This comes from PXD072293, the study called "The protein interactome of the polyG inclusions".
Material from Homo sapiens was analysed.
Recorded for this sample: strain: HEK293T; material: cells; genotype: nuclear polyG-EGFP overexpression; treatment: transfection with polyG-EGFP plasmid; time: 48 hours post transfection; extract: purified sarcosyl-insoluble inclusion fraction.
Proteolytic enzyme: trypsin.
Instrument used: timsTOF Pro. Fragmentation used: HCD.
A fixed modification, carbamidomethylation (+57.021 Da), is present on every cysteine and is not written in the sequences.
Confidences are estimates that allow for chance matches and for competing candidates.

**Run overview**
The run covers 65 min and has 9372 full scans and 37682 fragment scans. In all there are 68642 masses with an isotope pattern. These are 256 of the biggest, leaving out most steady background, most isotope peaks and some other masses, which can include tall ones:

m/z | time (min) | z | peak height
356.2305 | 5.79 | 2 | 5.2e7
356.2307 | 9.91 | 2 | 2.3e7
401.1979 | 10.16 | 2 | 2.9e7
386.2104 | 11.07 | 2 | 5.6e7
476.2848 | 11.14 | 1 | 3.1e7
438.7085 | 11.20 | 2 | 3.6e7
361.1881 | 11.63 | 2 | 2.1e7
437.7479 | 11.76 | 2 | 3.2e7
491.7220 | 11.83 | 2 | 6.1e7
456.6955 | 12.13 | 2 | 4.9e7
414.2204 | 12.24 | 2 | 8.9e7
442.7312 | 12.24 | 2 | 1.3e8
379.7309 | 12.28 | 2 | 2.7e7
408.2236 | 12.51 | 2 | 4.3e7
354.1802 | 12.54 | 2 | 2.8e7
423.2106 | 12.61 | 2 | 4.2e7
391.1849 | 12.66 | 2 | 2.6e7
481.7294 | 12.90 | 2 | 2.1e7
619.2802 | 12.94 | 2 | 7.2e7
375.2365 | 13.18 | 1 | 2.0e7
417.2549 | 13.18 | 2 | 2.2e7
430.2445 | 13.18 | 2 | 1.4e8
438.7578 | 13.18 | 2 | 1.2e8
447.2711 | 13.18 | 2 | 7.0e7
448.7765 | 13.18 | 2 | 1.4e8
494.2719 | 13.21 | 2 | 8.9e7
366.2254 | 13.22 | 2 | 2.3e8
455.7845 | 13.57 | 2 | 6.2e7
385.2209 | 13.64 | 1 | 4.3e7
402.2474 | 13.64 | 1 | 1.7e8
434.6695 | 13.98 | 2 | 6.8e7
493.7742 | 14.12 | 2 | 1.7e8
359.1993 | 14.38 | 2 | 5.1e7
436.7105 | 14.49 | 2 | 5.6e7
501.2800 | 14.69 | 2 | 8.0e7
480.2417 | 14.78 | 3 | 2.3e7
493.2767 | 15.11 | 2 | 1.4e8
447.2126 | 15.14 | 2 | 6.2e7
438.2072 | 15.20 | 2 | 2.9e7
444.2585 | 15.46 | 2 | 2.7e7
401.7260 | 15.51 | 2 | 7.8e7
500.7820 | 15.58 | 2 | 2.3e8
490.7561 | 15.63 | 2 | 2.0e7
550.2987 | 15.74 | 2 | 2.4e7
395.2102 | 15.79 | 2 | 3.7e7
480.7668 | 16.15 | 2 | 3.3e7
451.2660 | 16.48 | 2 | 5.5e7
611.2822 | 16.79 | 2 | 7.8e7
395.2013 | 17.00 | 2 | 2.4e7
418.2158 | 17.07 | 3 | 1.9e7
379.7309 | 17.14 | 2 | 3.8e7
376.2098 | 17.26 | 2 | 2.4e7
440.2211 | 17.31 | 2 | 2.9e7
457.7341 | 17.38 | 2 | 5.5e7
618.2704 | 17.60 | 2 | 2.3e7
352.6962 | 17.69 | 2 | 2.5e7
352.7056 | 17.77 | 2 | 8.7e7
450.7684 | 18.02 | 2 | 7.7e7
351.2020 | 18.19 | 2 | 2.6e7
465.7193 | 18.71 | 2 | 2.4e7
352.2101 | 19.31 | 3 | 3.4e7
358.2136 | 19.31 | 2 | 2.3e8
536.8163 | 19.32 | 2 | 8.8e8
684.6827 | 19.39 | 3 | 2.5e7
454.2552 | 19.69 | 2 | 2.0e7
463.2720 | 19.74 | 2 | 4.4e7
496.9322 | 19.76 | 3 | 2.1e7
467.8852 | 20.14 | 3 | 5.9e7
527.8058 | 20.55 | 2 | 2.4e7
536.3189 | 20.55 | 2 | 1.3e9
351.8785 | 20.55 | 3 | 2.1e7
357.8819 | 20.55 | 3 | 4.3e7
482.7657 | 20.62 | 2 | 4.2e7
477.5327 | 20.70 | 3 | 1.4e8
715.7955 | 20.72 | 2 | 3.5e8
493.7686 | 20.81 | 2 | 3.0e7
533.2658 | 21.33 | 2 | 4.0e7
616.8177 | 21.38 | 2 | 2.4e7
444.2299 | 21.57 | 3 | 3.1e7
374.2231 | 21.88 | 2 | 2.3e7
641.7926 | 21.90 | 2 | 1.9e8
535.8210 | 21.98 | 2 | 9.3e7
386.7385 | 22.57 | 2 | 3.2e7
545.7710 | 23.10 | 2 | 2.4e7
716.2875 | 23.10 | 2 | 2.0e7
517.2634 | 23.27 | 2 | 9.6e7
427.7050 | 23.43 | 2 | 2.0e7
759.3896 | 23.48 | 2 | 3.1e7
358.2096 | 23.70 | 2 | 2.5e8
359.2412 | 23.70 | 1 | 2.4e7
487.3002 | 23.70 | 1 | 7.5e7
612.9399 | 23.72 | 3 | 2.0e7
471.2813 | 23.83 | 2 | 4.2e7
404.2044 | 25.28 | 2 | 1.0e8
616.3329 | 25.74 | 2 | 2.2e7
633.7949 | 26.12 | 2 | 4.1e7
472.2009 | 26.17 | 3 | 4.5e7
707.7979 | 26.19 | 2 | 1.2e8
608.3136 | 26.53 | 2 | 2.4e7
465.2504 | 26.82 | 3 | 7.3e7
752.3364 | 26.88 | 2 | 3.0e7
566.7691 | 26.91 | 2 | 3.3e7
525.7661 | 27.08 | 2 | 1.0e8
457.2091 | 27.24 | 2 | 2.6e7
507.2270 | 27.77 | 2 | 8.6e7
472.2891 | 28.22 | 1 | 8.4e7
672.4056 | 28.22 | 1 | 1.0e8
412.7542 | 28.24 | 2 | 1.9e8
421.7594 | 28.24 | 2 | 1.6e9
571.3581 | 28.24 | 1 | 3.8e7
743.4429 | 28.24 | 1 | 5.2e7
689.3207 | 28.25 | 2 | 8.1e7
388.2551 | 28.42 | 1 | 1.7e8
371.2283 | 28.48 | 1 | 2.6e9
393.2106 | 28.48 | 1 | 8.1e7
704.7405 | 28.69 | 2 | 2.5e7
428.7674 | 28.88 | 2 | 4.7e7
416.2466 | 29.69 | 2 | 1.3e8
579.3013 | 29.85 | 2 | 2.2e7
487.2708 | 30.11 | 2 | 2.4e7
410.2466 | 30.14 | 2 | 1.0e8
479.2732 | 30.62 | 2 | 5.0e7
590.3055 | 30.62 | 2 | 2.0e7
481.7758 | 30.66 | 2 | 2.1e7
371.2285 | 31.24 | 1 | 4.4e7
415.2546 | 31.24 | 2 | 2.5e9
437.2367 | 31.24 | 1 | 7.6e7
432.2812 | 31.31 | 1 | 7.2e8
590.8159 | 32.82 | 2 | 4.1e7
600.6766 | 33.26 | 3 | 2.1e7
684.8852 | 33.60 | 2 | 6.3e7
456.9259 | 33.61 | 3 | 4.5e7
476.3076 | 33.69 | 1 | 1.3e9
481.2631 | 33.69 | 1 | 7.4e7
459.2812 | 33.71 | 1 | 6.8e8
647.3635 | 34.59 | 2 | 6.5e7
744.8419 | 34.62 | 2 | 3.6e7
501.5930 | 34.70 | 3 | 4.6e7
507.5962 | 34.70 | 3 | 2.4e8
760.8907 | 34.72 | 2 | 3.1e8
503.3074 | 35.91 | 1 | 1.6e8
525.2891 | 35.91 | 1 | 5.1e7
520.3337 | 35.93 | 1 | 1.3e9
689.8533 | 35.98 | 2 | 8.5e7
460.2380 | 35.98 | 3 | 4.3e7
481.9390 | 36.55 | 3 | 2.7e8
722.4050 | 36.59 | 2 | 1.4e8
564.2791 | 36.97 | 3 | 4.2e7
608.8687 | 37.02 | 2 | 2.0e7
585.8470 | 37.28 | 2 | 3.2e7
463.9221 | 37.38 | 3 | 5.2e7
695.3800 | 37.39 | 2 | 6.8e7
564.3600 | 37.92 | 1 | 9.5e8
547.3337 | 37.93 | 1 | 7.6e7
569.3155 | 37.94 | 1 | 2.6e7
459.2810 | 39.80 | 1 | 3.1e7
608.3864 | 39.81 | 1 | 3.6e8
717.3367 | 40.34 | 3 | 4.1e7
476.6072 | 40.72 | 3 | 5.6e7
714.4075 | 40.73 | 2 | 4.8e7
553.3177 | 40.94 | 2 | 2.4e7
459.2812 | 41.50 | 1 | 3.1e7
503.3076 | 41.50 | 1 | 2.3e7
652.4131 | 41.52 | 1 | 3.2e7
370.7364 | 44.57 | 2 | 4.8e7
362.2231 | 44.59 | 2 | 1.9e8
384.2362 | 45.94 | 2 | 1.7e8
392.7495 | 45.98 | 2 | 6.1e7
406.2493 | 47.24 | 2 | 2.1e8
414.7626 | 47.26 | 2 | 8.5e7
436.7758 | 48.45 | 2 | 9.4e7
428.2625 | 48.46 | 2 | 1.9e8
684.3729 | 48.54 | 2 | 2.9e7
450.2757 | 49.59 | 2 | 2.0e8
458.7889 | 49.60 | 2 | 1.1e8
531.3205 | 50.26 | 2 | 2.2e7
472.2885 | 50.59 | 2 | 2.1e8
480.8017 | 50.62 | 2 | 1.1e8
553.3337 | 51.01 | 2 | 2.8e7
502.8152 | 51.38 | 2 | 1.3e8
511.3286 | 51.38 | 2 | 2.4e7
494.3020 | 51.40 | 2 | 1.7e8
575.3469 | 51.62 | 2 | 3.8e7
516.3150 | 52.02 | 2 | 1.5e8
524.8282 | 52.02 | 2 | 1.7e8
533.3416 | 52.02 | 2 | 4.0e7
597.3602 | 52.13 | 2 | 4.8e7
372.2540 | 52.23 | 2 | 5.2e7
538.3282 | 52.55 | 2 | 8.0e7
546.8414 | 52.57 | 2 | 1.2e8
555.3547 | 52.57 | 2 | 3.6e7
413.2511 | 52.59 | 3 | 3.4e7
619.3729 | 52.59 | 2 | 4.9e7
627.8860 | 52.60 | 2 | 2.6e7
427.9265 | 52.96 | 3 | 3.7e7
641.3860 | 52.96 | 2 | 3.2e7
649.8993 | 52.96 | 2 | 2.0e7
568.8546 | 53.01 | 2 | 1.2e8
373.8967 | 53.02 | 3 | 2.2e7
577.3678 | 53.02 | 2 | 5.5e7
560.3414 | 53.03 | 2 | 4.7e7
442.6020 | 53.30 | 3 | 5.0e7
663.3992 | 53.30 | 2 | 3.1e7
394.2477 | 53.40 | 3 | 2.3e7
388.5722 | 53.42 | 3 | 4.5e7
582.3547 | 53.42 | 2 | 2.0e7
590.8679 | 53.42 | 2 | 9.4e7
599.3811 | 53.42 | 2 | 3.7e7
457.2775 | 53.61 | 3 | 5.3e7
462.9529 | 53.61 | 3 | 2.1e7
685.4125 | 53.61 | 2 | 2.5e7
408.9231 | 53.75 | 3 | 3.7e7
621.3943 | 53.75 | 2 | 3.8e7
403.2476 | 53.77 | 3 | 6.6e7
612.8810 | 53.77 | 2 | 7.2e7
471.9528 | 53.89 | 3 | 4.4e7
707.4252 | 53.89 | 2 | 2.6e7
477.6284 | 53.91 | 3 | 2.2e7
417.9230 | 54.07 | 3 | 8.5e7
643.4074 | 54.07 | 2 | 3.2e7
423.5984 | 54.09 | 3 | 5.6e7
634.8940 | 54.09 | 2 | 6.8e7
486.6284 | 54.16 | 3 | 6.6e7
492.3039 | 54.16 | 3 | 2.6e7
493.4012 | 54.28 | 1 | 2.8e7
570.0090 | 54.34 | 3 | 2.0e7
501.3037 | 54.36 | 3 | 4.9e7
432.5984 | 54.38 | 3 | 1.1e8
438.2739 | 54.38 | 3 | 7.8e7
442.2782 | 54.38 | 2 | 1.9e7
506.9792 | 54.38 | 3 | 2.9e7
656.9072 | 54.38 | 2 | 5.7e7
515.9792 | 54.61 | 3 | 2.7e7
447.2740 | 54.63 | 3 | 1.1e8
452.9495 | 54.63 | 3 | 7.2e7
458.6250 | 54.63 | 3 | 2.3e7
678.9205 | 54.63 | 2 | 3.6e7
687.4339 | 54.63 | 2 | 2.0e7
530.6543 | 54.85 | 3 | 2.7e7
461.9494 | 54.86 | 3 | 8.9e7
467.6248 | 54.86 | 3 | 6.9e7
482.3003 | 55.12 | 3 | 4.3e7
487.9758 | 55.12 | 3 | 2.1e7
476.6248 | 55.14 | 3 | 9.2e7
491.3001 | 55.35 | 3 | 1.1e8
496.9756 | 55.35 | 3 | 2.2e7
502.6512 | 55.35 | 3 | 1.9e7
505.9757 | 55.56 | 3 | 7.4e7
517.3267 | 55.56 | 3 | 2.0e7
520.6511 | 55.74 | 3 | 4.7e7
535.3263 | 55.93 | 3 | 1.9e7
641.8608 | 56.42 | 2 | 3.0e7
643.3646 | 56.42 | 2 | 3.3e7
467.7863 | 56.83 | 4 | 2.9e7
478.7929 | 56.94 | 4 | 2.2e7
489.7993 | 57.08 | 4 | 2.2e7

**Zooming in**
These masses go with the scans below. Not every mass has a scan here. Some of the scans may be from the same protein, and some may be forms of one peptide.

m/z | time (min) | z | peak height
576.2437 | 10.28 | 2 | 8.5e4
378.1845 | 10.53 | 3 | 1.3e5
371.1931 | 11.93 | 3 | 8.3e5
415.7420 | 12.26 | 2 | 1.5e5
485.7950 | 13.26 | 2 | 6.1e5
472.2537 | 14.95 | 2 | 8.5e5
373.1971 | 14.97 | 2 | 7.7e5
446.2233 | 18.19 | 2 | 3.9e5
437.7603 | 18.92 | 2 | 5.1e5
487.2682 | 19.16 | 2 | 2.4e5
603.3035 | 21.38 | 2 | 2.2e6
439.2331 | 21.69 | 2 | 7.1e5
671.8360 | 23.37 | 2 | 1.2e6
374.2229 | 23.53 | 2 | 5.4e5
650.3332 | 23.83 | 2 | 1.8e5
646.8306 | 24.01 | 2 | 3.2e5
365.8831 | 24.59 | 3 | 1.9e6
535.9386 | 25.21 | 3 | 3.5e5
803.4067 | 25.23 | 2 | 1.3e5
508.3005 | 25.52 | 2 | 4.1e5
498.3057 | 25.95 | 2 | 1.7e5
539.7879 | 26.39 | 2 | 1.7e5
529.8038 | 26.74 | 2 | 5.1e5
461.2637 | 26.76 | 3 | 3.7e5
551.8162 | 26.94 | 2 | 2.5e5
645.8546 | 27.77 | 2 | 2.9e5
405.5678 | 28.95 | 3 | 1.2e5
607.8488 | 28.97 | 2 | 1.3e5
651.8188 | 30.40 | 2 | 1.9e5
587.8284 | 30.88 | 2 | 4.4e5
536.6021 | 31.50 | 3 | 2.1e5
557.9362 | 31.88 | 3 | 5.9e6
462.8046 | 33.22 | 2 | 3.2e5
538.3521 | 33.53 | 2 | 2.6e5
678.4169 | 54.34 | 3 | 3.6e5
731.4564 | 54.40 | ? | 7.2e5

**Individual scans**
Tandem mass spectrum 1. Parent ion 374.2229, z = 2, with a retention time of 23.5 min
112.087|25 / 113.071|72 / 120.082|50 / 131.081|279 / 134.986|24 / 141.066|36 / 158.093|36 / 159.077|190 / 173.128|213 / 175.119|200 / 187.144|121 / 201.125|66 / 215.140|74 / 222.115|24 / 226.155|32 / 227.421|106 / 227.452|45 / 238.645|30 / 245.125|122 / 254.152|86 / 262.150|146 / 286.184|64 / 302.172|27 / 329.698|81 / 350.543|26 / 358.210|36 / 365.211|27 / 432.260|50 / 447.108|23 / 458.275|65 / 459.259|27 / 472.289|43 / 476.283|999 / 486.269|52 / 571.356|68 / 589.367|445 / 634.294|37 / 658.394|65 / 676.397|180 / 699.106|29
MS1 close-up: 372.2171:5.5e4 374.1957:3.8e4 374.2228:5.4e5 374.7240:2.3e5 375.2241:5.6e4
ID: ASLTLSR [0.99]
From: Transmembrane protein 177 (TMEM177, Q53S58)
Peak assignments:
112.087	R-NH3 immonium
131.081	a2
141.066	b2-H2O
158.093	y1-NH3
159.077	b2
175.119	y1
187.144	int. LT-CO
215.140	int. LT
238.645	y4++
245.125	y2-NH3
254.152	b3-H2O
262.150	y2
286.184	y5-H2O++
302.172	int. SLT
329.698	y6-H2O++
358.210	y3-NH3
458.275	y4-H2O
459.259	y4-NH3
476.283	y4
571.356	y5-H2O
589.367	y5
658.394	y6-H2O
676.397	y6

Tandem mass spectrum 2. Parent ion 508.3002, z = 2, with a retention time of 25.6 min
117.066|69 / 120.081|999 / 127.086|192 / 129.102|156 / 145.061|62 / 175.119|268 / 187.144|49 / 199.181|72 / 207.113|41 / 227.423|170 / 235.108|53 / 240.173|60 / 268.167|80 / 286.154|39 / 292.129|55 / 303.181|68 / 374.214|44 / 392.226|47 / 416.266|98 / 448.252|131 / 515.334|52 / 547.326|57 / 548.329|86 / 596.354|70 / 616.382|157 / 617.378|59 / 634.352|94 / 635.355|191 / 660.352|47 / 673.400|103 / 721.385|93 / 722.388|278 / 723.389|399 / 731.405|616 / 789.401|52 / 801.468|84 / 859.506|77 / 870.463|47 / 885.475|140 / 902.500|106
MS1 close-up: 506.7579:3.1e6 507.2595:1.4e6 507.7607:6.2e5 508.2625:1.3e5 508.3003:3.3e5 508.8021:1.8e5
ID: IK[Carbamyl]DTVLQR [0.65] or [Carbamyl]-IKDTVLQR [0.20] or something unlisted [0.15]
Same sequence; the site is what is uncertain.
From: Trifunctional purine biosynthetic protein adenosine-3 (GART, P22102)
Peak assignments, taking the likeliest candidate:
175.119	y1
268.167	b2-NH3
286.154	y2-NH3
303.181	y2
416.266	y3
515.334	y4
616.382	y5
731.405	y6
885.475	y7-NH3
902.500	y7

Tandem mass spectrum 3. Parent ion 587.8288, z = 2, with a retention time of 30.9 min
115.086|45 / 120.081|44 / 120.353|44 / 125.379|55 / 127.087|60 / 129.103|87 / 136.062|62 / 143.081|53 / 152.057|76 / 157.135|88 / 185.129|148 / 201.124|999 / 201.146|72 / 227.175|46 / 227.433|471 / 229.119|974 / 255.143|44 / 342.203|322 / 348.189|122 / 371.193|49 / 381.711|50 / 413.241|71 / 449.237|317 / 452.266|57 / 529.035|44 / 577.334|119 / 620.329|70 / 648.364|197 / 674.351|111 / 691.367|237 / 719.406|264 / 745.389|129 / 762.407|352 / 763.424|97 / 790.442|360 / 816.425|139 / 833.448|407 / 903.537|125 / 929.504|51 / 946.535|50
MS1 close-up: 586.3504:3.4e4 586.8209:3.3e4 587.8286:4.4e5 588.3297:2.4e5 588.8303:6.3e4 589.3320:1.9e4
ID: unknown

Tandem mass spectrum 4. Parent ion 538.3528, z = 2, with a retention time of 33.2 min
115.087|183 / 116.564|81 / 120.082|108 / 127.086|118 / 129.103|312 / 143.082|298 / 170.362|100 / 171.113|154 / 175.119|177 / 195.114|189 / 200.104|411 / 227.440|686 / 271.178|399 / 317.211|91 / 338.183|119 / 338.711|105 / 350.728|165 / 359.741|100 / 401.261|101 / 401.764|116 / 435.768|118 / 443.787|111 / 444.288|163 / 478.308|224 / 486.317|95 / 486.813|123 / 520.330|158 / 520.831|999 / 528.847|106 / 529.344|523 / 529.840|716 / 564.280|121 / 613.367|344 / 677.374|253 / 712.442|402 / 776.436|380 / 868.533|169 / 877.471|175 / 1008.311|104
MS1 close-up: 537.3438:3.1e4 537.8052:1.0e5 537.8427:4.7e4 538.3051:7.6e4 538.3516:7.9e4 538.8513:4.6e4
ID: no peptide assigned

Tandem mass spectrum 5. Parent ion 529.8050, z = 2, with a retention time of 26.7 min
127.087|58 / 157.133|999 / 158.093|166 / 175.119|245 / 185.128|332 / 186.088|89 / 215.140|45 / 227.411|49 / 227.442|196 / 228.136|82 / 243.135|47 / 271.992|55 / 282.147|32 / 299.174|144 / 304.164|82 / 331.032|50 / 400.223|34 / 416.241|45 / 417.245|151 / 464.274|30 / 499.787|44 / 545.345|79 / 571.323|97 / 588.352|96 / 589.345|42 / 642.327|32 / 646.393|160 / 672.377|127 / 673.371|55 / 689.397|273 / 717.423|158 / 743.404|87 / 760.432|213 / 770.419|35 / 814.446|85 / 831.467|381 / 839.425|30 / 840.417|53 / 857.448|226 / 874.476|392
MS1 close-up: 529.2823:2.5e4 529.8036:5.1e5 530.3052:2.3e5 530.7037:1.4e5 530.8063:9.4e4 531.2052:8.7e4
ID: ALNATK[Carbamyl]LER [0.90]
From: DDB1- and CUL4-associated factor 13 (DCAF13, Q9NV06)
Peak assignments:
157.133	a2
158.093	y1-NH3
175.119	y1
185.128	b2
186.088	int. NA
215.140	int. LE-CO
228.136	int. LN
243.135	int. LE
282.147	b3-NH3
299.174	b3
304.164	y2
400.223	y3-NH3
417.245	y3
571.323	y4-NH3
588.352	y4
672.377	y5-NH3
689.397	y5
743.404	y6-NH3
760.432	y6
857.448	y7-NH3
874.476	y7

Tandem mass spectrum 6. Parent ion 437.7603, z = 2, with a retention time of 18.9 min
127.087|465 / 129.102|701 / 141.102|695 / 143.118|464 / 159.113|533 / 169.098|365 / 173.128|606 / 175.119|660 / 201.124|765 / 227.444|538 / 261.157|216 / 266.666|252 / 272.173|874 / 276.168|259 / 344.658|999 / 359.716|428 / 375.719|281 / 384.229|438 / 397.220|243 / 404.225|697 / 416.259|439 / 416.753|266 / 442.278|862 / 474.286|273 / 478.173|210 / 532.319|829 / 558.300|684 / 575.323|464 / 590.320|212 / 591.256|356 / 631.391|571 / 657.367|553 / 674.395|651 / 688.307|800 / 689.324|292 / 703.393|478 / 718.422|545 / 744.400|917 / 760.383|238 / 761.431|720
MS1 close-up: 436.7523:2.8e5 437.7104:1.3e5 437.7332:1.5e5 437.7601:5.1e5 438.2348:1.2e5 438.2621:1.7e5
ID: LSVK[Carbamyl]QTR [0.85] or something unlisted [0.15]
From: WD repeat-containing protein 3 (WDR3, Q9UNX4)
Peak assignments:
173.128	a2
175.119	y1
201.124	b2
276.168	y2
404.225	y3
558.300	y4-NH3
575.323	y4
657.367	y5-NH3
674.395	y5
744.400	y6-NH3
761.431	y6

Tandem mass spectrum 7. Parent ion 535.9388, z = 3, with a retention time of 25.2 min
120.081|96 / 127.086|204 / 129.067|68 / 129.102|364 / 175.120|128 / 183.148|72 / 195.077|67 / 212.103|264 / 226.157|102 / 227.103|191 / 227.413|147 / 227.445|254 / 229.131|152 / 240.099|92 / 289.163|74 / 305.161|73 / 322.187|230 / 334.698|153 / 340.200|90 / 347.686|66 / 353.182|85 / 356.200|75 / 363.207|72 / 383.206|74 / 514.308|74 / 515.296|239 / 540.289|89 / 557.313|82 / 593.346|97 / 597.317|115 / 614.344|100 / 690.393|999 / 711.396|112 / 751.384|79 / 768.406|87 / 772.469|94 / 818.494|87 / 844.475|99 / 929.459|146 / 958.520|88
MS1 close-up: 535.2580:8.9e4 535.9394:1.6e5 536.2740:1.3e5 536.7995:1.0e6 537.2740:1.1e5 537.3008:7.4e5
ID: SGPEPLQEGPGPK[Carbamyl]GGR [0.40] or something unlisted [0.60]
From: Coronin-7 (CORO7, P57737), if the peptide is right
Peak assignments:
175.120	y1
289.163	y3
347.686	y7-NH3++
356.200	y7++
540.289	y5-NH3
557.313	y5
597.317	y6-NH3
614.344	y6
711.396	y7
751.384	y8-NH3
768.406	y8

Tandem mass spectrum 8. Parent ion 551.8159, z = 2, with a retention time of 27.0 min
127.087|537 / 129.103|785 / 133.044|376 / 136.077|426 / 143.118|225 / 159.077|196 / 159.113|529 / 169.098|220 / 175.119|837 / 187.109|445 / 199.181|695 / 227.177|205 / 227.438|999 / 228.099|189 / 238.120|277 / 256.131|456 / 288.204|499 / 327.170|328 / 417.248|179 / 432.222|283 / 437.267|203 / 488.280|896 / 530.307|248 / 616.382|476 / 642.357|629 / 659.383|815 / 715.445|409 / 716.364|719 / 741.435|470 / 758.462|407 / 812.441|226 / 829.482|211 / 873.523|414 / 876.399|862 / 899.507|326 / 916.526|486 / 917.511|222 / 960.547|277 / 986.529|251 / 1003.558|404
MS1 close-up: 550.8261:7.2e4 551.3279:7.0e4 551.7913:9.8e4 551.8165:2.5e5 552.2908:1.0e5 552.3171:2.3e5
ID: VSSAVK[Carbamyl]AELR [0.90]
From: Serine/threonine-protein phosphatase 2A 65 kDa regulatory subunit A alpha isoform (PPP2R1A, P30153)
Peak assignments:
159.077	int. SA
159.113	a2
169.098	b2-H2O
175.119	y1
187.109	b2
256.131	b3-H2O
288.204	y2
327.170	b4-H2O
417.248	y3
488.280	y4
642.357	y5-NH3
659.383	y5
741.435	y6-NH3
758.462	y6
829.482	y7
899.507	y8-NH3
916.526	y8
986.529	y9-NH3
1003.558	y9

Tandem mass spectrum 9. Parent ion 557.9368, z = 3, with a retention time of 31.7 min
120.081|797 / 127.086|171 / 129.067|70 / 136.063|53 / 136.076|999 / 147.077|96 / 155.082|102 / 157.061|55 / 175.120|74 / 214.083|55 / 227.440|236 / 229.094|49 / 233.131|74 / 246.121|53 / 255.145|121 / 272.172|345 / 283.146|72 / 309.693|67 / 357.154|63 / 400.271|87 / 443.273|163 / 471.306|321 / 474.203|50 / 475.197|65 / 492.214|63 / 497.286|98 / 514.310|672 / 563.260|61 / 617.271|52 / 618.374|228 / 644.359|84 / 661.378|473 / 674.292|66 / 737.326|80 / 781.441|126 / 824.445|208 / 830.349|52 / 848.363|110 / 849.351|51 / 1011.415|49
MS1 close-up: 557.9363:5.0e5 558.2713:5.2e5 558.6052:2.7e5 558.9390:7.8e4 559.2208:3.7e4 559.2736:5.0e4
ID: SSGPYGGGGQYFAK[Carbamyl]PR [0.40] or something unlisted [0.60]
From: Heterogeneous nuclear ribonucleoprotein A1 (HNRNPA1, P09651), if the peptide is right
Peak assignments:
120.081	F immonium
127.086	int. GP-CO
136.076	Y immonium
147.077	a2
155.082	int. GP
157.061	b2-H2O
175.120	y1
214.083	b3-H2O
229.094	int. GGGG
255.145	y2-NH3
272.172	y2
443.273	y3
474.203	b5-H2O
492.214	b5
497.286	y4-NH3
514.310	y4
644.359	y5-NH3
661.378	y5
824.445	y6
830.349	b10-H2O
848.363	b10
1011.415	b11

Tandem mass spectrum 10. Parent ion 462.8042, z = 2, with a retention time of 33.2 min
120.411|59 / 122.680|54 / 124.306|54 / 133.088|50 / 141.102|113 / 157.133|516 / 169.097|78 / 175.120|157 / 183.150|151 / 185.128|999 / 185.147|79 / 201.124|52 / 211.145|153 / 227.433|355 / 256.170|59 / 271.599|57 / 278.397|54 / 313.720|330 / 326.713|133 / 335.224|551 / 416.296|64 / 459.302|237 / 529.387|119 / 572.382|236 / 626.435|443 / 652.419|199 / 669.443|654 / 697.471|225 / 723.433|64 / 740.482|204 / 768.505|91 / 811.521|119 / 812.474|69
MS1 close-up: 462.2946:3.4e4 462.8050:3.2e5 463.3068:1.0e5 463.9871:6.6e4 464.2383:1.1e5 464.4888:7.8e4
ID: LAAPLLK[Carbamyl]R [0.90]
From: Delta-1-pyrroline-5-carboxylate synthase (ALDH18A1, P54886)
Peak assignments:
141.102	int. AP-CO
157.133	a2
169.097	int. AP
175.120	y1
183.150	int. PL-CO
185.128	b2
211.145	int. PL
256.170	b3
326.713	y5-NH3++
335.224	y5++
459.302	y3
572.382	y4
652.419	y5-NH3
669.443	y5
740.482	y6
811.521	y7

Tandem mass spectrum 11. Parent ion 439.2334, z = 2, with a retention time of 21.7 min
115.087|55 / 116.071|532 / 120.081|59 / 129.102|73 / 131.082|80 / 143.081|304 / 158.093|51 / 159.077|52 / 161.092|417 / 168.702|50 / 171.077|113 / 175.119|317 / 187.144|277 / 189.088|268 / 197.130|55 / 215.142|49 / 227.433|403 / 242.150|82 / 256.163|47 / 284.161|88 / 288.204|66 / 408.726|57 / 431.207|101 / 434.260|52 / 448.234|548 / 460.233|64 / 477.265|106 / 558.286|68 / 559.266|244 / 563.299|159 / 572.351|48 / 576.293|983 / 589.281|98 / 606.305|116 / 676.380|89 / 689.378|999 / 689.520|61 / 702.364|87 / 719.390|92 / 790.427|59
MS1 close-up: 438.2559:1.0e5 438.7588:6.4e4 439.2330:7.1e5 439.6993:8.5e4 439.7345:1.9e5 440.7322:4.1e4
ID: STLQCIR [0.99]
From: WD repeat-containing protein 3 (WDR3, Q9UNX4)
Peak assignments:
158.093	y1-NH3
161.092	a2
171.077	b2-H2O
175.119	y1
189.088	b2
242.150	int. LQ
284.161	b3-H2O
288.204	y2
431.207	y3-NH3
448.234	y3
558.286	y4-H2O
559.266	y4-NH3
576.293	y4
689.378	y5
790.427	y6

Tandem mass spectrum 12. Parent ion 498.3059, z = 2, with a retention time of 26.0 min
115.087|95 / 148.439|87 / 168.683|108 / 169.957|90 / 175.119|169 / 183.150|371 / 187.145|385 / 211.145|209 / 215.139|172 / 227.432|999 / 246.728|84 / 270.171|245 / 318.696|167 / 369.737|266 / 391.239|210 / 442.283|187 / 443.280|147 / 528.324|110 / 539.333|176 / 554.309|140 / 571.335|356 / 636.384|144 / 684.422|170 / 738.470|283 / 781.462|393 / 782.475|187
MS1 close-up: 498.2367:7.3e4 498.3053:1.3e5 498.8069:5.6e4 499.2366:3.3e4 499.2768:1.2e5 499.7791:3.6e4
ID: ITPIQK[Carbamyl]PR [0.90]
From: SWI/SNF-related matrix-associated actin-dependent regulator of chromatin subfamily A member 4 (SMARCA4, P51532)
Peak assignments:
175.119	y1
187.145	a2
215.139	b2
391.239	y6++
443.280	y3
554.309	y4-NH3
571.335	y4
684.422	y5
781.462	y6

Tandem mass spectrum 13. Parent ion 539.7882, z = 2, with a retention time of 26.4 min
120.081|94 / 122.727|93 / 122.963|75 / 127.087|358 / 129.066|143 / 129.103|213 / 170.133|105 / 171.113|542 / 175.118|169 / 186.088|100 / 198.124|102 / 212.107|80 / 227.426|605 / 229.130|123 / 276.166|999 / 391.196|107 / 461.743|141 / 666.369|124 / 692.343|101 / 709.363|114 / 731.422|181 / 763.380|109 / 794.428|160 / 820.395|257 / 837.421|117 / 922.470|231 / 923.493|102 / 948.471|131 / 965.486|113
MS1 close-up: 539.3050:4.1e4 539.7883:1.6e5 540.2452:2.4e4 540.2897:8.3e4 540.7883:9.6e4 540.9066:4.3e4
ID: LGAGAK[Carbamyl]FDTR [0.85] or something unlisted [0.15]
From: Probable ATP-dependent RNA helicase DDX52 (DDX52, Q9Y2R4)
Peak assignments:
120.081	F immonium
129.066	int. GA
171.113	b2
175.118	y1
186.088	int. GAG
276.166	y2
391.196	y3
692.343	y5-NH3
709.363	y5
763.380	y6-NH3
820.395	y7-NH3
837.421	y7
965.486	y9

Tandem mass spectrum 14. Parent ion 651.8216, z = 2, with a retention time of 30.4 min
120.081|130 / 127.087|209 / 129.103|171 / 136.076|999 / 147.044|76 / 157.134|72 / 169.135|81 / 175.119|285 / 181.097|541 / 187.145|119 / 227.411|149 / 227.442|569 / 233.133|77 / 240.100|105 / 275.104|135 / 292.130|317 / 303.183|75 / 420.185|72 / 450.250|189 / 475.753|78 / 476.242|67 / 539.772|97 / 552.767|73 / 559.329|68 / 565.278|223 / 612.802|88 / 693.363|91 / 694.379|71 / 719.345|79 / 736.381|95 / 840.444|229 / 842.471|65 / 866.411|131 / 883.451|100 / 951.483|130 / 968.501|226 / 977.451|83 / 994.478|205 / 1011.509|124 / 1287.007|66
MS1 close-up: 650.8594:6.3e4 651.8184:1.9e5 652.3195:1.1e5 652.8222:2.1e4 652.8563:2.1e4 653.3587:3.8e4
ID: YQQFK[Carbamyl]DFQR [0.90]
From: Spliceosome RNA helicase DDX39B (DDX39B, Q13838) (or a close relative)
Peak assignments:
120.081	F immonium
136.076	Y immonium
175.119	y1
275.104	b2-NH3
292.130	b2
303.183	y2
450.250	y3
565.278	y4
719.345	y5-NH3
736.381	y5
883.451	y6
994.478	y7-NH3
1011.509	y7

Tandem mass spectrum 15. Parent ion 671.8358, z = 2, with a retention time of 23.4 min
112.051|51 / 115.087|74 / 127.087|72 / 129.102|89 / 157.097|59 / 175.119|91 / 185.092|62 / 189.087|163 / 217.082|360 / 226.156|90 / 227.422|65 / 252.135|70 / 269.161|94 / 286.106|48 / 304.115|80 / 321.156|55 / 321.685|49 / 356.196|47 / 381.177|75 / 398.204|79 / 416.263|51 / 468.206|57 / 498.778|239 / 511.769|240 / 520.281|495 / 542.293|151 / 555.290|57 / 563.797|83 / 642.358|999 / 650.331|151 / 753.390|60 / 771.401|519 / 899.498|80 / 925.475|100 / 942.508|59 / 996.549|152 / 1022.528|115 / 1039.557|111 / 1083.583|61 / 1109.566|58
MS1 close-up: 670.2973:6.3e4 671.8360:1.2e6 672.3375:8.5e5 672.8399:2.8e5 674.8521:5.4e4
ID: SESPK[Carbamyl]EPEQLR [0.90]
From: Heterogeneous nuclear ribonucleoprotein A1 (HNRNPA1, P09651) (or a close relative)
Peak assignments:
157.097	int. SP-CO
175.119	y1
185.092	int. SP
189.087	a2
217.082	b2
269.161	int. PK[Carbamyl]
286.106	b3-H2O
304.115	b3
321.685	y5++
356.196	int. SPK[Carbamyl]
398.204	int. PK[Carbamyl]E
416.263	y3
511.769	y8-NH3++
520.281	y8++
563.797	y9++
642.358	y5
753.390	y6-H2O
771.401	y6
925.475	y7-NH3
942.508	y7
1022.528	y8-NH3
1039.557	y8
1109.566	y9-NH3

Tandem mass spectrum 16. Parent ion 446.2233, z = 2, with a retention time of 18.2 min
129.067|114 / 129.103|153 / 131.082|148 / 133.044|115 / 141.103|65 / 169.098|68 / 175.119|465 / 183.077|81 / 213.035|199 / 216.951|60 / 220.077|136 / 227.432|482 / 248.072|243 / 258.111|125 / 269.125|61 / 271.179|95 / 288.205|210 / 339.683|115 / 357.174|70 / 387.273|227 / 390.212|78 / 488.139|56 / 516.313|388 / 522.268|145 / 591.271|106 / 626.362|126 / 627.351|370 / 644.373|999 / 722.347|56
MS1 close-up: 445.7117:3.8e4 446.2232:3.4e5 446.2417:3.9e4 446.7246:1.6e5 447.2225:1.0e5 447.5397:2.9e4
ID: SCQEVLR [0.99]
From: DNA fragmentation factor subunit beta (DFFB, O76075)
Peak assignments:
133.044	C(cam) immonium
175.119	y1
220.077	a2
248.072	b2
258.111	int. QE
271.179	y2-NH3
288.205	y2
387.273	y3
488.139	b4-NH3
516.313	y4
626.362	y5-H2O
627.351	y5-NH3
644.373	y5

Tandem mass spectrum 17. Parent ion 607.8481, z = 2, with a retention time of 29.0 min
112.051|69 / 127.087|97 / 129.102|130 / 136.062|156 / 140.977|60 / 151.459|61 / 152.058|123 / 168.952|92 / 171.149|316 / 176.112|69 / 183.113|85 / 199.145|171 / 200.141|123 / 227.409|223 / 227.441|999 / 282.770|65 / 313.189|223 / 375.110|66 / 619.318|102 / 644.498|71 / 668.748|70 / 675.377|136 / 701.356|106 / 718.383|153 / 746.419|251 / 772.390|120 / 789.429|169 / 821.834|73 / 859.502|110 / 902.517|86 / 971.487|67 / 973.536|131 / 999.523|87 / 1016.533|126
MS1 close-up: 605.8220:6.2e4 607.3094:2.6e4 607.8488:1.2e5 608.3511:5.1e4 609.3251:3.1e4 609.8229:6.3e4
ID: VVNLAVDK[Carbamyl]TGR [0.85] or something unlisted [0.15]
From: WD repeat-containing protein 3 (WDR3, Q9UNX4)
Peak assignments:
171.149	a2
199.145	b2
313.189	b3
619.318	y5
701.356	y6-NH3
718.383	y6
772.390	y7-NH3
789.429	y7
902.517	y8
999.523	y9-NH3
1016.533	y9

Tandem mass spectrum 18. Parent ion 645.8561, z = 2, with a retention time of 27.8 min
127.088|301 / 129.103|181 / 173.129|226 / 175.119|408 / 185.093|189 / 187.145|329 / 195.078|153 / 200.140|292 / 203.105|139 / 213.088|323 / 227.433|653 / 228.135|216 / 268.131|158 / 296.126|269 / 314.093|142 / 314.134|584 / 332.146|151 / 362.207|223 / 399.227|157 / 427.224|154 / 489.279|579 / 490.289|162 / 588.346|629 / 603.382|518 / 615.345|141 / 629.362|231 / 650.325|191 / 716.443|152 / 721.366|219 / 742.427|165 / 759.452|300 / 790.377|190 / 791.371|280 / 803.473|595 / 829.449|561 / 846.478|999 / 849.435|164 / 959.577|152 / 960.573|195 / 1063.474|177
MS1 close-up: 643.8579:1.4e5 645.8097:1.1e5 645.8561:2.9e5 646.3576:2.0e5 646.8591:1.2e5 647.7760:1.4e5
ID: ETTISK[Carbamyl]VSQVR [0.90]
From: WD repeat-containing protein 3 (WDR3, Q9UNX4)
Peak assignments:
175.119	y1
200.140	int. QV-CO
203.105	a2
213.088	b2-H2O
228.135	int. QV
314.134	b3-H2O
332.146	b3
427.224	b4-H2O
489.279	y4
588.346	y5
742.427	y6-NH3
759.452	y6
829.449	y7-NH3
846.478	y7
959.577	y8

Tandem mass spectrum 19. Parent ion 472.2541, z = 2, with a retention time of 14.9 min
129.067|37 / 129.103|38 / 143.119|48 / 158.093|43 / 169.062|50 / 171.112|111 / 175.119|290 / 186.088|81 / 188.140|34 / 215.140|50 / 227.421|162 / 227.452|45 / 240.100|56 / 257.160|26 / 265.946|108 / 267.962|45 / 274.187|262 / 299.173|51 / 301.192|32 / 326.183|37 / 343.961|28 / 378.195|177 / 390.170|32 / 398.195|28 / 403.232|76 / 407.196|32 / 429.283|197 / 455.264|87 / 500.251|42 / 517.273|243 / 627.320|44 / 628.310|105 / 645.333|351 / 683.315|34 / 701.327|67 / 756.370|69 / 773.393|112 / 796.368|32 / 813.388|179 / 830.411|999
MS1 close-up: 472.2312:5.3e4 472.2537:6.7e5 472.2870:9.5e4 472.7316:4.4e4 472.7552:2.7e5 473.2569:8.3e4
ID: IGQQNEVR [0.99]
From: SWI/SNF-related matrix-associated actin-dependent regulator of chromatin subfamily A member 4 (SMARCA4, P51532) (or a close relative)
Peak assignments:
143.119	a2
158.093	y1-NH3
171.112	b2
175.119	y1
186.088	int. GQ
257.160	y2-NH3
274.187	y2
299.173	b3
378.195	y6-H2O++
403.232	y3
407.196	y7-NH3++
500.251	y4-NH3
517.273	y4
627.320	y5-H2O
628.310	y5-NH3
645.333	y5
756.370	y6-NH3
773.393	y6
813.388	y7-NH3
830.411	y7

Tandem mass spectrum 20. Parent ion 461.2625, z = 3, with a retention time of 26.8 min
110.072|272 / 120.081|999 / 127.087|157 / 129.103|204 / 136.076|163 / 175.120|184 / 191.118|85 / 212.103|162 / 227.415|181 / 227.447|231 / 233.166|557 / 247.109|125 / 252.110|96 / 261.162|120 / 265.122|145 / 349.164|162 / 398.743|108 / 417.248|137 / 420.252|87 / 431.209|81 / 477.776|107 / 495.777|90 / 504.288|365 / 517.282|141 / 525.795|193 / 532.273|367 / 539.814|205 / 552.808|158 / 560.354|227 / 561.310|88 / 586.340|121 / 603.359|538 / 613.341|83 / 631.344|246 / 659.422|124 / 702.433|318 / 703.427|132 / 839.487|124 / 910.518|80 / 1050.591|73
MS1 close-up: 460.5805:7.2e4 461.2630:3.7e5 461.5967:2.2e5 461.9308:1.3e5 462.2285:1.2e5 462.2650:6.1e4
ID: IFAPNHVVAK[Carbamyl]SR [0.90]
From: Large ribosomal subunit protein eL20 (RPL18A, Q02543)
Peak assignments:
110.072	H immonium
120.081	F immonium
175.120	y1
212.103	int. PN
233.166	a2
252.110	int. NH
261.162	b2
349.164	int. PNH
420.252	y7++
504.288	y4
517.282	y9-NH3++
525.795	y9++
552.808	y10-NH3++
561.310	y10++
586.340	y5-NH3
603.359	y5
702.433	y6
839.487	y7
1050.591	y9

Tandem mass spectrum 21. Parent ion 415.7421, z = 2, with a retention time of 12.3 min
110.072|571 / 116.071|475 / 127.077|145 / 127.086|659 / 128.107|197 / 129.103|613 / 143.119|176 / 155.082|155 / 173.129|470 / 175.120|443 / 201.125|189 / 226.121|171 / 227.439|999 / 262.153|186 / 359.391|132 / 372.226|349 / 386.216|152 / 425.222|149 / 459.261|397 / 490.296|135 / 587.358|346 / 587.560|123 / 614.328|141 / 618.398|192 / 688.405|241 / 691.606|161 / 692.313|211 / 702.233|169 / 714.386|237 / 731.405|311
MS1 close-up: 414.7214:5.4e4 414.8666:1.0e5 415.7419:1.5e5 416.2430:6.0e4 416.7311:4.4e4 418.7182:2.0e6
ID: VTK[Carbamyl]SPQK [0.85] or something unlisted [0.15]
From: ATP-dependent RNA helicase DDX18 (DDX18, Q9NVP1)
Peak assignments:
129.103	y1-H2O
173.129	a2
201.125	b2
372.226	b3
459.261	b4
714.386	y6-NH3
731.405	y6

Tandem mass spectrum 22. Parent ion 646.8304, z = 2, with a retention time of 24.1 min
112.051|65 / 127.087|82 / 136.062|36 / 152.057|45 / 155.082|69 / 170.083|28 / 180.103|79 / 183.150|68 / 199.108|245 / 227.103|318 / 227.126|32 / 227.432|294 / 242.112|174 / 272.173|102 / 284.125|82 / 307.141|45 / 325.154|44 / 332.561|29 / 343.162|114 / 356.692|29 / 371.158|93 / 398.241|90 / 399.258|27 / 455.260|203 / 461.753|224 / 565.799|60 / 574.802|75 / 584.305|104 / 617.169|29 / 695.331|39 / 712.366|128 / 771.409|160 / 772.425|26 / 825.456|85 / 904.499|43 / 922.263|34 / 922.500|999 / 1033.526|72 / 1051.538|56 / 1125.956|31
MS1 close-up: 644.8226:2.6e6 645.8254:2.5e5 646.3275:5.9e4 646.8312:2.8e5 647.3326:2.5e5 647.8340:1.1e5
ID: SGPEPLQEGPGPK [0.99]
From: Coronin-7 (CORO7, P57737)
Peak assignments:
127.087	int. GP-CO
155.082	int. GP
199.108	int. PE-CO
227.103	int. PE
242.112	b3
284.125	int. GPE
343.162	a4
356.692	y7++
371.158	b4
398.241	y4
455.260	y5
461.753	y9++
565.799	y11-H2O++
574.802	y11++
584.305	y6
695.331	y7-NH3
712.366	y7
825.456	y8
904.499	y9-H2O
922.500	y9
1033.526	y10-H2O
1051.538	y10

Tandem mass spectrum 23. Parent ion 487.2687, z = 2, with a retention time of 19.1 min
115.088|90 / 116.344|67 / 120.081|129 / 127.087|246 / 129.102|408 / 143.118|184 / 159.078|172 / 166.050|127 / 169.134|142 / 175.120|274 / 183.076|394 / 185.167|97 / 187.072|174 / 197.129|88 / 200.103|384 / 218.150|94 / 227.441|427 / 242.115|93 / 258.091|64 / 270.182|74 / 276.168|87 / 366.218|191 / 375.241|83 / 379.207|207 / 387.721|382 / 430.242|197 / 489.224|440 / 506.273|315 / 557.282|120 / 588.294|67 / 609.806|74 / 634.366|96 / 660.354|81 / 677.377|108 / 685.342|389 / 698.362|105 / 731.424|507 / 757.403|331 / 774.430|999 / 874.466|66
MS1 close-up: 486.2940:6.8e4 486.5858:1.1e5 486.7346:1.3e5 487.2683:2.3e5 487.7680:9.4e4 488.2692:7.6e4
ID: AQPK[Carbamyl]MVTR [0.90]
From: RNA-binding protein Musashi homolog 1 (MSI1, O43347) (or a close relative)
Peak assignments:
175.120	y1
183.076	b2-NH3
200.103	b2
276.168	y2
375.241	y3
379.207	y6-NH3++
387.721	y6++
506.273	y4
660.354	y5-NH3
677.377	y5
698.362	b6
757.403	y6-NH3
774.430	y6

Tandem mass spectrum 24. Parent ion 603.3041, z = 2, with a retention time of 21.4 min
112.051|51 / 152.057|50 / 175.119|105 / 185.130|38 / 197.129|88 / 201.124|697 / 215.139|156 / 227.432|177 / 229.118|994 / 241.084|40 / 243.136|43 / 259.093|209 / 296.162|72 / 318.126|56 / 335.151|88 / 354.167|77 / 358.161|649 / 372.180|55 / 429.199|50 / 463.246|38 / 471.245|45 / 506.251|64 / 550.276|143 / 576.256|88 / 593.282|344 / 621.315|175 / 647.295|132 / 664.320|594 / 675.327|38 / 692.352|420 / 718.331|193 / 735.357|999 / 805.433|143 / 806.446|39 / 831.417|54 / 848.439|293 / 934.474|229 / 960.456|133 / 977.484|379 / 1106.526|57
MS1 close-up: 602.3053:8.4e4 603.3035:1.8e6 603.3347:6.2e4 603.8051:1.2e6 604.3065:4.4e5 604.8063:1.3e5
ID: VEEIAASK[Carbamyl]CR [0.90]
From: Large ribosomal subunit protein eL20 (RPL18A, Q02543)
Peak assignments:
175.119	y1
185.130	int. IA
201.124	a2
215.139	int. EI-CO
229.118	b2
241.084	int. EE-H2O
243.136	int. EI
259.093	int. EE
318.126	y2-NH3
335.151	y2
354.167	int. EEI-H2O
358.161	b3
372.180	int. EEI
471.245	b4
506.251	y3
576.256	y4-NH3
593.282	y4
647.295	y5-NH3
664.320	y5
718.331	y6-NH3
735.357	y6
831.417	y7-NH3
848.439	y7
960.456	y8-NH3
977.484	y8
1106.526	y9

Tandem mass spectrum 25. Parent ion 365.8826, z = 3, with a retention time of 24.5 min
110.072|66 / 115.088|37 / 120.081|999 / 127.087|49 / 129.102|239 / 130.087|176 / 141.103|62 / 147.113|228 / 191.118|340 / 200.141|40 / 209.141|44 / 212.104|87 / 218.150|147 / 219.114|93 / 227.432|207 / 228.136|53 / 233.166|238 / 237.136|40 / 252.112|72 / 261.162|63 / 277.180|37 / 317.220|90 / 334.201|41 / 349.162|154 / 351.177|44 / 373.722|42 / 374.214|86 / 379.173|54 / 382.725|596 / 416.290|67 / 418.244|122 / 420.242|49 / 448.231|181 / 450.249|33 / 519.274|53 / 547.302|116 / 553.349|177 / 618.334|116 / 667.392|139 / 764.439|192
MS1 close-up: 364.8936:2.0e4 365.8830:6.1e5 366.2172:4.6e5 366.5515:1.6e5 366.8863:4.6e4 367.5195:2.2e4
Against scan 20, the neutral mass is about 286.14 Da lighter. Shared peaks include scan 20's b2. Shifted by that mass, divided by the ion's charge: that scan's y4 to 218.150 (y2 here), y5 to 317.220 (y3 here), y6 to 416.290 (y4 here), y7 to 553.349 (y5 here), y7++ to 277.180 (y5++ here).
ID: IFAPNHVVAK [0.99]
From: Large ribosomal subunit protein eL20 (RPL18A, Q02543)
Peak assignments:
110.072	H immonium
120.081	F immonium
129.102	y1-H2O
130.087	y1-NH3
147.113	y1
191.118	int. FA-CO
200.141	y2-H2O
209.141	int. HV-CO
212.104	int. PN
218.150	y2
219.114	int. FA
233.166	a2
237.136	int. HV
252.112	int. NH
261.162	b2
277.180	y5++
317.220	y3
334.201	y6++
349.162	int. PNH
351.177	int. NHV
374.214	y7-NH3++
382.725	y7++
416.290	y4
418.244	y8++
448.231	int. PNHV
450.249	int. NHVV
547.302	int. PNHVV
553.349	y5
667.392	y6
764.439	y7

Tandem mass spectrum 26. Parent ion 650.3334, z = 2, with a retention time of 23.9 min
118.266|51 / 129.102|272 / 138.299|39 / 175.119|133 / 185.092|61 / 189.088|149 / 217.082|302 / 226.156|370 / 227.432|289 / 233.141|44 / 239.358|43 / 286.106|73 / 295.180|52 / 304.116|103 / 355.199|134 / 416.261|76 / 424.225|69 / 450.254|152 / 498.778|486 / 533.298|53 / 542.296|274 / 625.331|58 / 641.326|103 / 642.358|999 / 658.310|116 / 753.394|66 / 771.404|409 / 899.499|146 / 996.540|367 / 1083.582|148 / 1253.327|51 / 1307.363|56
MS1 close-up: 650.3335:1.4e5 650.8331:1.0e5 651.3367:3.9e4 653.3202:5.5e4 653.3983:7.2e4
Relative to scan 15, the neutral mass is about 43.00 Da lighter. The peaks in common include scan 15's b2, b3, y1, y3, y5 and y6. Shifted by that mass, divided by the ion's charge: that scan's y7 to 899.499, y8 to 996.540, y8++ to 498.778, y9++ to 542.296.
ID: SESPKEPEQLR [0.99]
From: Heterogeneous nuclear ribonucleoprotein A1 (HNRNPA1, P09651) (or a close relative)
Peak assignments:
175.119	y1
185.092	int. SP
189.088	a2
217.082	b2
226.156	int. PK
286.106	b3-H2O
304.116	b3
355.199	int. PKE
416.261	y3
450.254	y7++
498.778	y8++
533.298	y9-H2O++
542.296	y9++
625.331	y5-NH3
641.326	precursor-H2O++
642.358	y5
658.310	b6
753.394	y6-H2O
771.404	y6
899.499	y7
996.540	y8
1083.582	y9

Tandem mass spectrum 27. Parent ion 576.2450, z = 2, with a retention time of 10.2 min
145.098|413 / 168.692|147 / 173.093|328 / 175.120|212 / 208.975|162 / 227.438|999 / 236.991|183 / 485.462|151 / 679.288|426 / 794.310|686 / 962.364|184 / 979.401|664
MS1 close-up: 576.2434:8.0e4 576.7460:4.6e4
ID: ATGQDSCQER [0.90]
From: Serine/threonine-protein kinase haspin (HASPIN, Q8TF76)
Peak assignments:
145.098	a2
173.093	b2
175.120	y1
679.288	y5
794.310	y6
962.364	y8-NH3
979.401	y8

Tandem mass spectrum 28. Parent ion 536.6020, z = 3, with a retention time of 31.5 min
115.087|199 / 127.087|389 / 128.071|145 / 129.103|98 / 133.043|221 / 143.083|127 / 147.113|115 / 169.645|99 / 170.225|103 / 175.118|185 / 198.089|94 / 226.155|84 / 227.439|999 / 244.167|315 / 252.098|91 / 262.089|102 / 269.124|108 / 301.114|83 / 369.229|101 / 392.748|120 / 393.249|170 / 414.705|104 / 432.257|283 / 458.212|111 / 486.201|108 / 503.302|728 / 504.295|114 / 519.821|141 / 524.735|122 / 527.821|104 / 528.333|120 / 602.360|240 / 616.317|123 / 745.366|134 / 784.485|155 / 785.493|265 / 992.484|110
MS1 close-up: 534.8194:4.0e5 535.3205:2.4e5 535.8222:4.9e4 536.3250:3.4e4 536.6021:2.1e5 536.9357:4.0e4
ID: QM[Oxidation]QVLETCVATVGR [0.90]
From: Large ribosomal subunit protein uL2m (MRPL2, Q5T653)
Peak assignments:
133.043	C(cam) immonium
175.118	y1
432.257	y4
486.201	b4-NH3
503.302	y5
602.360	y6
616.317	b5
745.366	b6
992.484	y9

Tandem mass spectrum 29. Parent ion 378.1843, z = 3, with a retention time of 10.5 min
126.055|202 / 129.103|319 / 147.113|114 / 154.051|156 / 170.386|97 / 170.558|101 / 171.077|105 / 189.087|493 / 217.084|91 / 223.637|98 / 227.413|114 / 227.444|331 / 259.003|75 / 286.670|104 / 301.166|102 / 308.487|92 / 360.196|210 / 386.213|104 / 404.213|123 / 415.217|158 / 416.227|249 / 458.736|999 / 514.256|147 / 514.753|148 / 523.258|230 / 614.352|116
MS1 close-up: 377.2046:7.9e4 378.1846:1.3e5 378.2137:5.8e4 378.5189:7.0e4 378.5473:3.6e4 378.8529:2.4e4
ID: SESQERPGSR [0.99]
From: La-related protein 1B (LARP1B, Q659C4)
Peak assignments:
189.087	a2
217.084	b2
286.670	y5++
301.166	y3-H2O
415.217	y7++
416.227	y4
458.736	y8++
514.256	y9-H2O++
514.753	y9-NH3++
523.258	y9++

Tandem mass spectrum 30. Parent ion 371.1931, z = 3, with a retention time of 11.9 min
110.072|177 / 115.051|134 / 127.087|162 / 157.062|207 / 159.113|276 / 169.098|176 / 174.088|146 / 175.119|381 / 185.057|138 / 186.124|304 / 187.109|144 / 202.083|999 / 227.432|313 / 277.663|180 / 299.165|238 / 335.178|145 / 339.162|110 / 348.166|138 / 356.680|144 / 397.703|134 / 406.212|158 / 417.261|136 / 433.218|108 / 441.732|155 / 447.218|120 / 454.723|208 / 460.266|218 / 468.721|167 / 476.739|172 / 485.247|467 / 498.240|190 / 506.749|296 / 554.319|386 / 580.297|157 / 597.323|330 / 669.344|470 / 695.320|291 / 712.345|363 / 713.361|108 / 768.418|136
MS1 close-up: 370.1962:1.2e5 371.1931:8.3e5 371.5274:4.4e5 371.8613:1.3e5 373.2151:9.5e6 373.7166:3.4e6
ID: VSNVDHNK[Carbamyl]R [0.70] or [Carbamyl]-VSNVDHNKR [0.10] or something unlisted [0.20]
Same sequence; the site is what is uncertain.
From: Large ribosomal subunit protein uL2m (MRPL2, Q5T653), if the peptide is right
Peak assignments, taking the likeliest candidate:
110.072	H immonium
159.113	a2
169.098	b2-H2O
174.088	int. SN-CO
175.119	y1
187.109	b2
202.083	int. SN
299.165	y4++
348.166	y5-NH3++
356.680	y5++
397.703	y6-NH3++
406.212	y6++
454.723	y7-NH3++
460.266	y3
498.240	y8-NH3++
506.749	y8++
580.297	y4-NH3
597.323	y4
695.320	y5-NH3
712.345	y5

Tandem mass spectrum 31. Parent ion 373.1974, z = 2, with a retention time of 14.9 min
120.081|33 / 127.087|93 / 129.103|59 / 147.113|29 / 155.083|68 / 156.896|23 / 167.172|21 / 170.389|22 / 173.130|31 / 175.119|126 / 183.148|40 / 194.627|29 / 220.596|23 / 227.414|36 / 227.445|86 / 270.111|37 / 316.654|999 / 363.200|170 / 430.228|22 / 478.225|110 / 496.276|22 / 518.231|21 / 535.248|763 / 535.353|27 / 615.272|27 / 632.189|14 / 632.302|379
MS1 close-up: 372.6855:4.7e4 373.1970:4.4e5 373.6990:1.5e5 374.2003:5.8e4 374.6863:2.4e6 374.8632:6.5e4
ID: LPGDSTR [0.99]
From: Epimerase family protein SDR39U1 (SDR39U1, Q9NRG7)
Peak assignments:
127.087	int. PG-CO
155.083	int. PG
175.119	y1
183.148	a2
270.111	int. PGD
316.654	y6++
363.200	y3
478.225	y4
535.248	y5
615.272	y6-NH3
632.302	y6

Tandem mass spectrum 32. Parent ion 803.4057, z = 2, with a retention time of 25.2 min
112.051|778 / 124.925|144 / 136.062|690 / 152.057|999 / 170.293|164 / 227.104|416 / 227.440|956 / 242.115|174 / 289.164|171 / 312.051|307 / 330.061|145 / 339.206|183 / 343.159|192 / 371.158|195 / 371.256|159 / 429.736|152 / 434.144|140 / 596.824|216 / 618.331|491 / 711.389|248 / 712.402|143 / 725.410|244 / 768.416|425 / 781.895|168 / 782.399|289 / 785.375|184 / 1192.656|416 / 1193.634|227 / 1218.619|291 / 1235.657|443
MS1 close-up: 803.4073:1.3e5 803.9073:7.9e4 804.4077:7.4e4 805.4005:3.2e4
ID: SGPEPLQEGPGPK[Carbamyl]GGR [0.30] or something unlisted [0.70]
From: Coronin-7 (CORO7, P57737), if the peptide is right
Peak assignments:
242.115	b3
289.164	y3
339.206	int. PLQ
371.158	b4
618.331	y12++
711.389	y7
768.416	y8
1218.619	y12-NH3
1235.657	y12

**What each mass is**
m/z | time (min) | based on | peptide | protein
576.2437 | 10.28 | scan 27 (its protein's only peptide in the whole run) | ATGQDSCQER | HASPIN (rests on one peptide)
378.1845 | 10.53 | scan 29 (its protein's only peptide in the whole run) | SESQERPGSR | LARP1B (rests on one peptide)
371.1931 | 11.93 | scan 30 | VSNVDHNK[Carbamyl]R (uncertain) | MRPL2, if the peptide is right
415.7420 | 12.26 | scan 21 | VTK[Carbamyl]SPQK | DDX18
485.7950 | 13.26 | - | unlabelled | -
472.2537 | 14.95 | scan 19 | IGQQNEVR | SMARCA4 (or a close relative)
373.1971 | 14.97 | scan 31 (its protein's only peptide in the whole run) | LPGDSTR | SDR39U1 (rests on one peptide)
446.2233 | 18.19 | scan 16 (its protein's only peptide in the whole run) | SCQEVLR | DFFB (rests on one peptide)
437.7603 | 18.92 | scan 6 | LSVK[Carbamyl]QTR | WDR3
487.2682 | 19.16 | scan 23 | AQPK[Carbamyl]MVTR | MSI1 (or a close relative)
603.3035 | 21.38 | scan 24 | VEEIAASK[Carbamyl]CR | RPL18A
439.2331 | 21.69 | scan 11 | STLQCIR | WDR3
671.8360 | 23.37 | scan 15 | SESPK[Carbamyl]EPEQLR | HNRNPA1 (or a close relative)
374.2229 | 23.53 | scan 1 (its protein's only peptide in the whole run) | ASLTLSR | TMEM177 (rests on one peptide)
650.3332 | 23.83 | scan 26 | SESPKEPEQLR | HNRNPA1 (or a close relative)
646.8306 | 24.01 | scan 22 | SGPEPLQEGPGPK | CORO7
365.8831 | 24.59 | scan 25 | IFAPNHVVAK | RPL18A
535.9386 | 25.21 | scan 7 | SGPEPLQEGPGPK[Carbamyl]GGR (only a guess) | CORO7, if the peptide is right
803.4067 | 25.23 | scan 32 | SGPEPLQEGPGPK[Carbamyl]GGR (only a guess) | CORO7, if the peptide is right
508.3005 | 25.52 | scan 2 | IK[Carbamyl]DTVLQR (site uncertain) | GART
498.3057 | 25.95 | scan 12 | ITPIQK[Carbamyl]PR | SMARCA4
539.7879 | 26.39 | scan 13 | LGAGAK[Carbamyl]FDTR | DDX52
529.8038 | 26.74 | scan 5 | ALNATK[Carbamyl]LER | DCAF13
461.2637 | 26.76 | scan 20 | IFAPNHVVAK[Carbamyl]SR | RPL18A
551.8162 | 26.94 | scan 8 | VSSAVK[Carbamyl]AELR | PPP2R1A
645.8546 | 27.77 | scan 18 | ETTISK[Carbamyl]VSQVR | WDR3
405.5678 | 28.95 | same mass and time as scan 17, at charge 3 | VVNLAVDK[Carbamyl]TGR | WDR3
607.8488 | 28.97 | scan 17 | VVNLAVDK[Carbamyl]TGR | WDR3
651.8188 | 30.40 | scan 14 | YQQFK[Carbamyl]DFQR | DDX39B (or a close relative)
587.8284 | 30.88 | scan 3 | unlabelled | -
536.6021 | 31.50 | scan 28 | QM[Oxidation]QVLETCVATVGR | MRPL2
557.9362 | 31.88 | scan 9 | SSGPYGGGGQYFAK[Carbamyl]PR (only a guess) | HNRNPA1, if the peptide is right
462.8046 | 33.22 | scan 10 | LAAPLLK[Carbamyl]R | ALDH18A1
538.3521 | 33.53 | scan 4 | unlabelled | -
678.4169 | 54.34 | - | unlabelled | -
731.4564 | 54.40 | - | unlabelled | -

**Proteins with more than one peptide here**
- Scans 6, 11, 17 and 18: 4 peptides of WD repeat-containing protein 3 (WDR3, Q9UNX4). These scans cover residues 282-292, 444-450, 538-544 and 882-892 of its 943 residues.
- Scans 12 and 19: 2 peptides of SWI/SNF-related matrix-associated actin-dependent regulator of chromatin subfamily A member 4 (SMARCA4, P51532). These scans cover residues 352-359 and 1193-1200 of its 1647 residues. 1 of the peptides could also come from a close relative.
- Scans 20, 24 and 25: 3 peptides of Large ribosomal subunit protein eL20 (RPL18A, Q02543). These scans cover residues 32-43 and 129-138 of its 176 residues.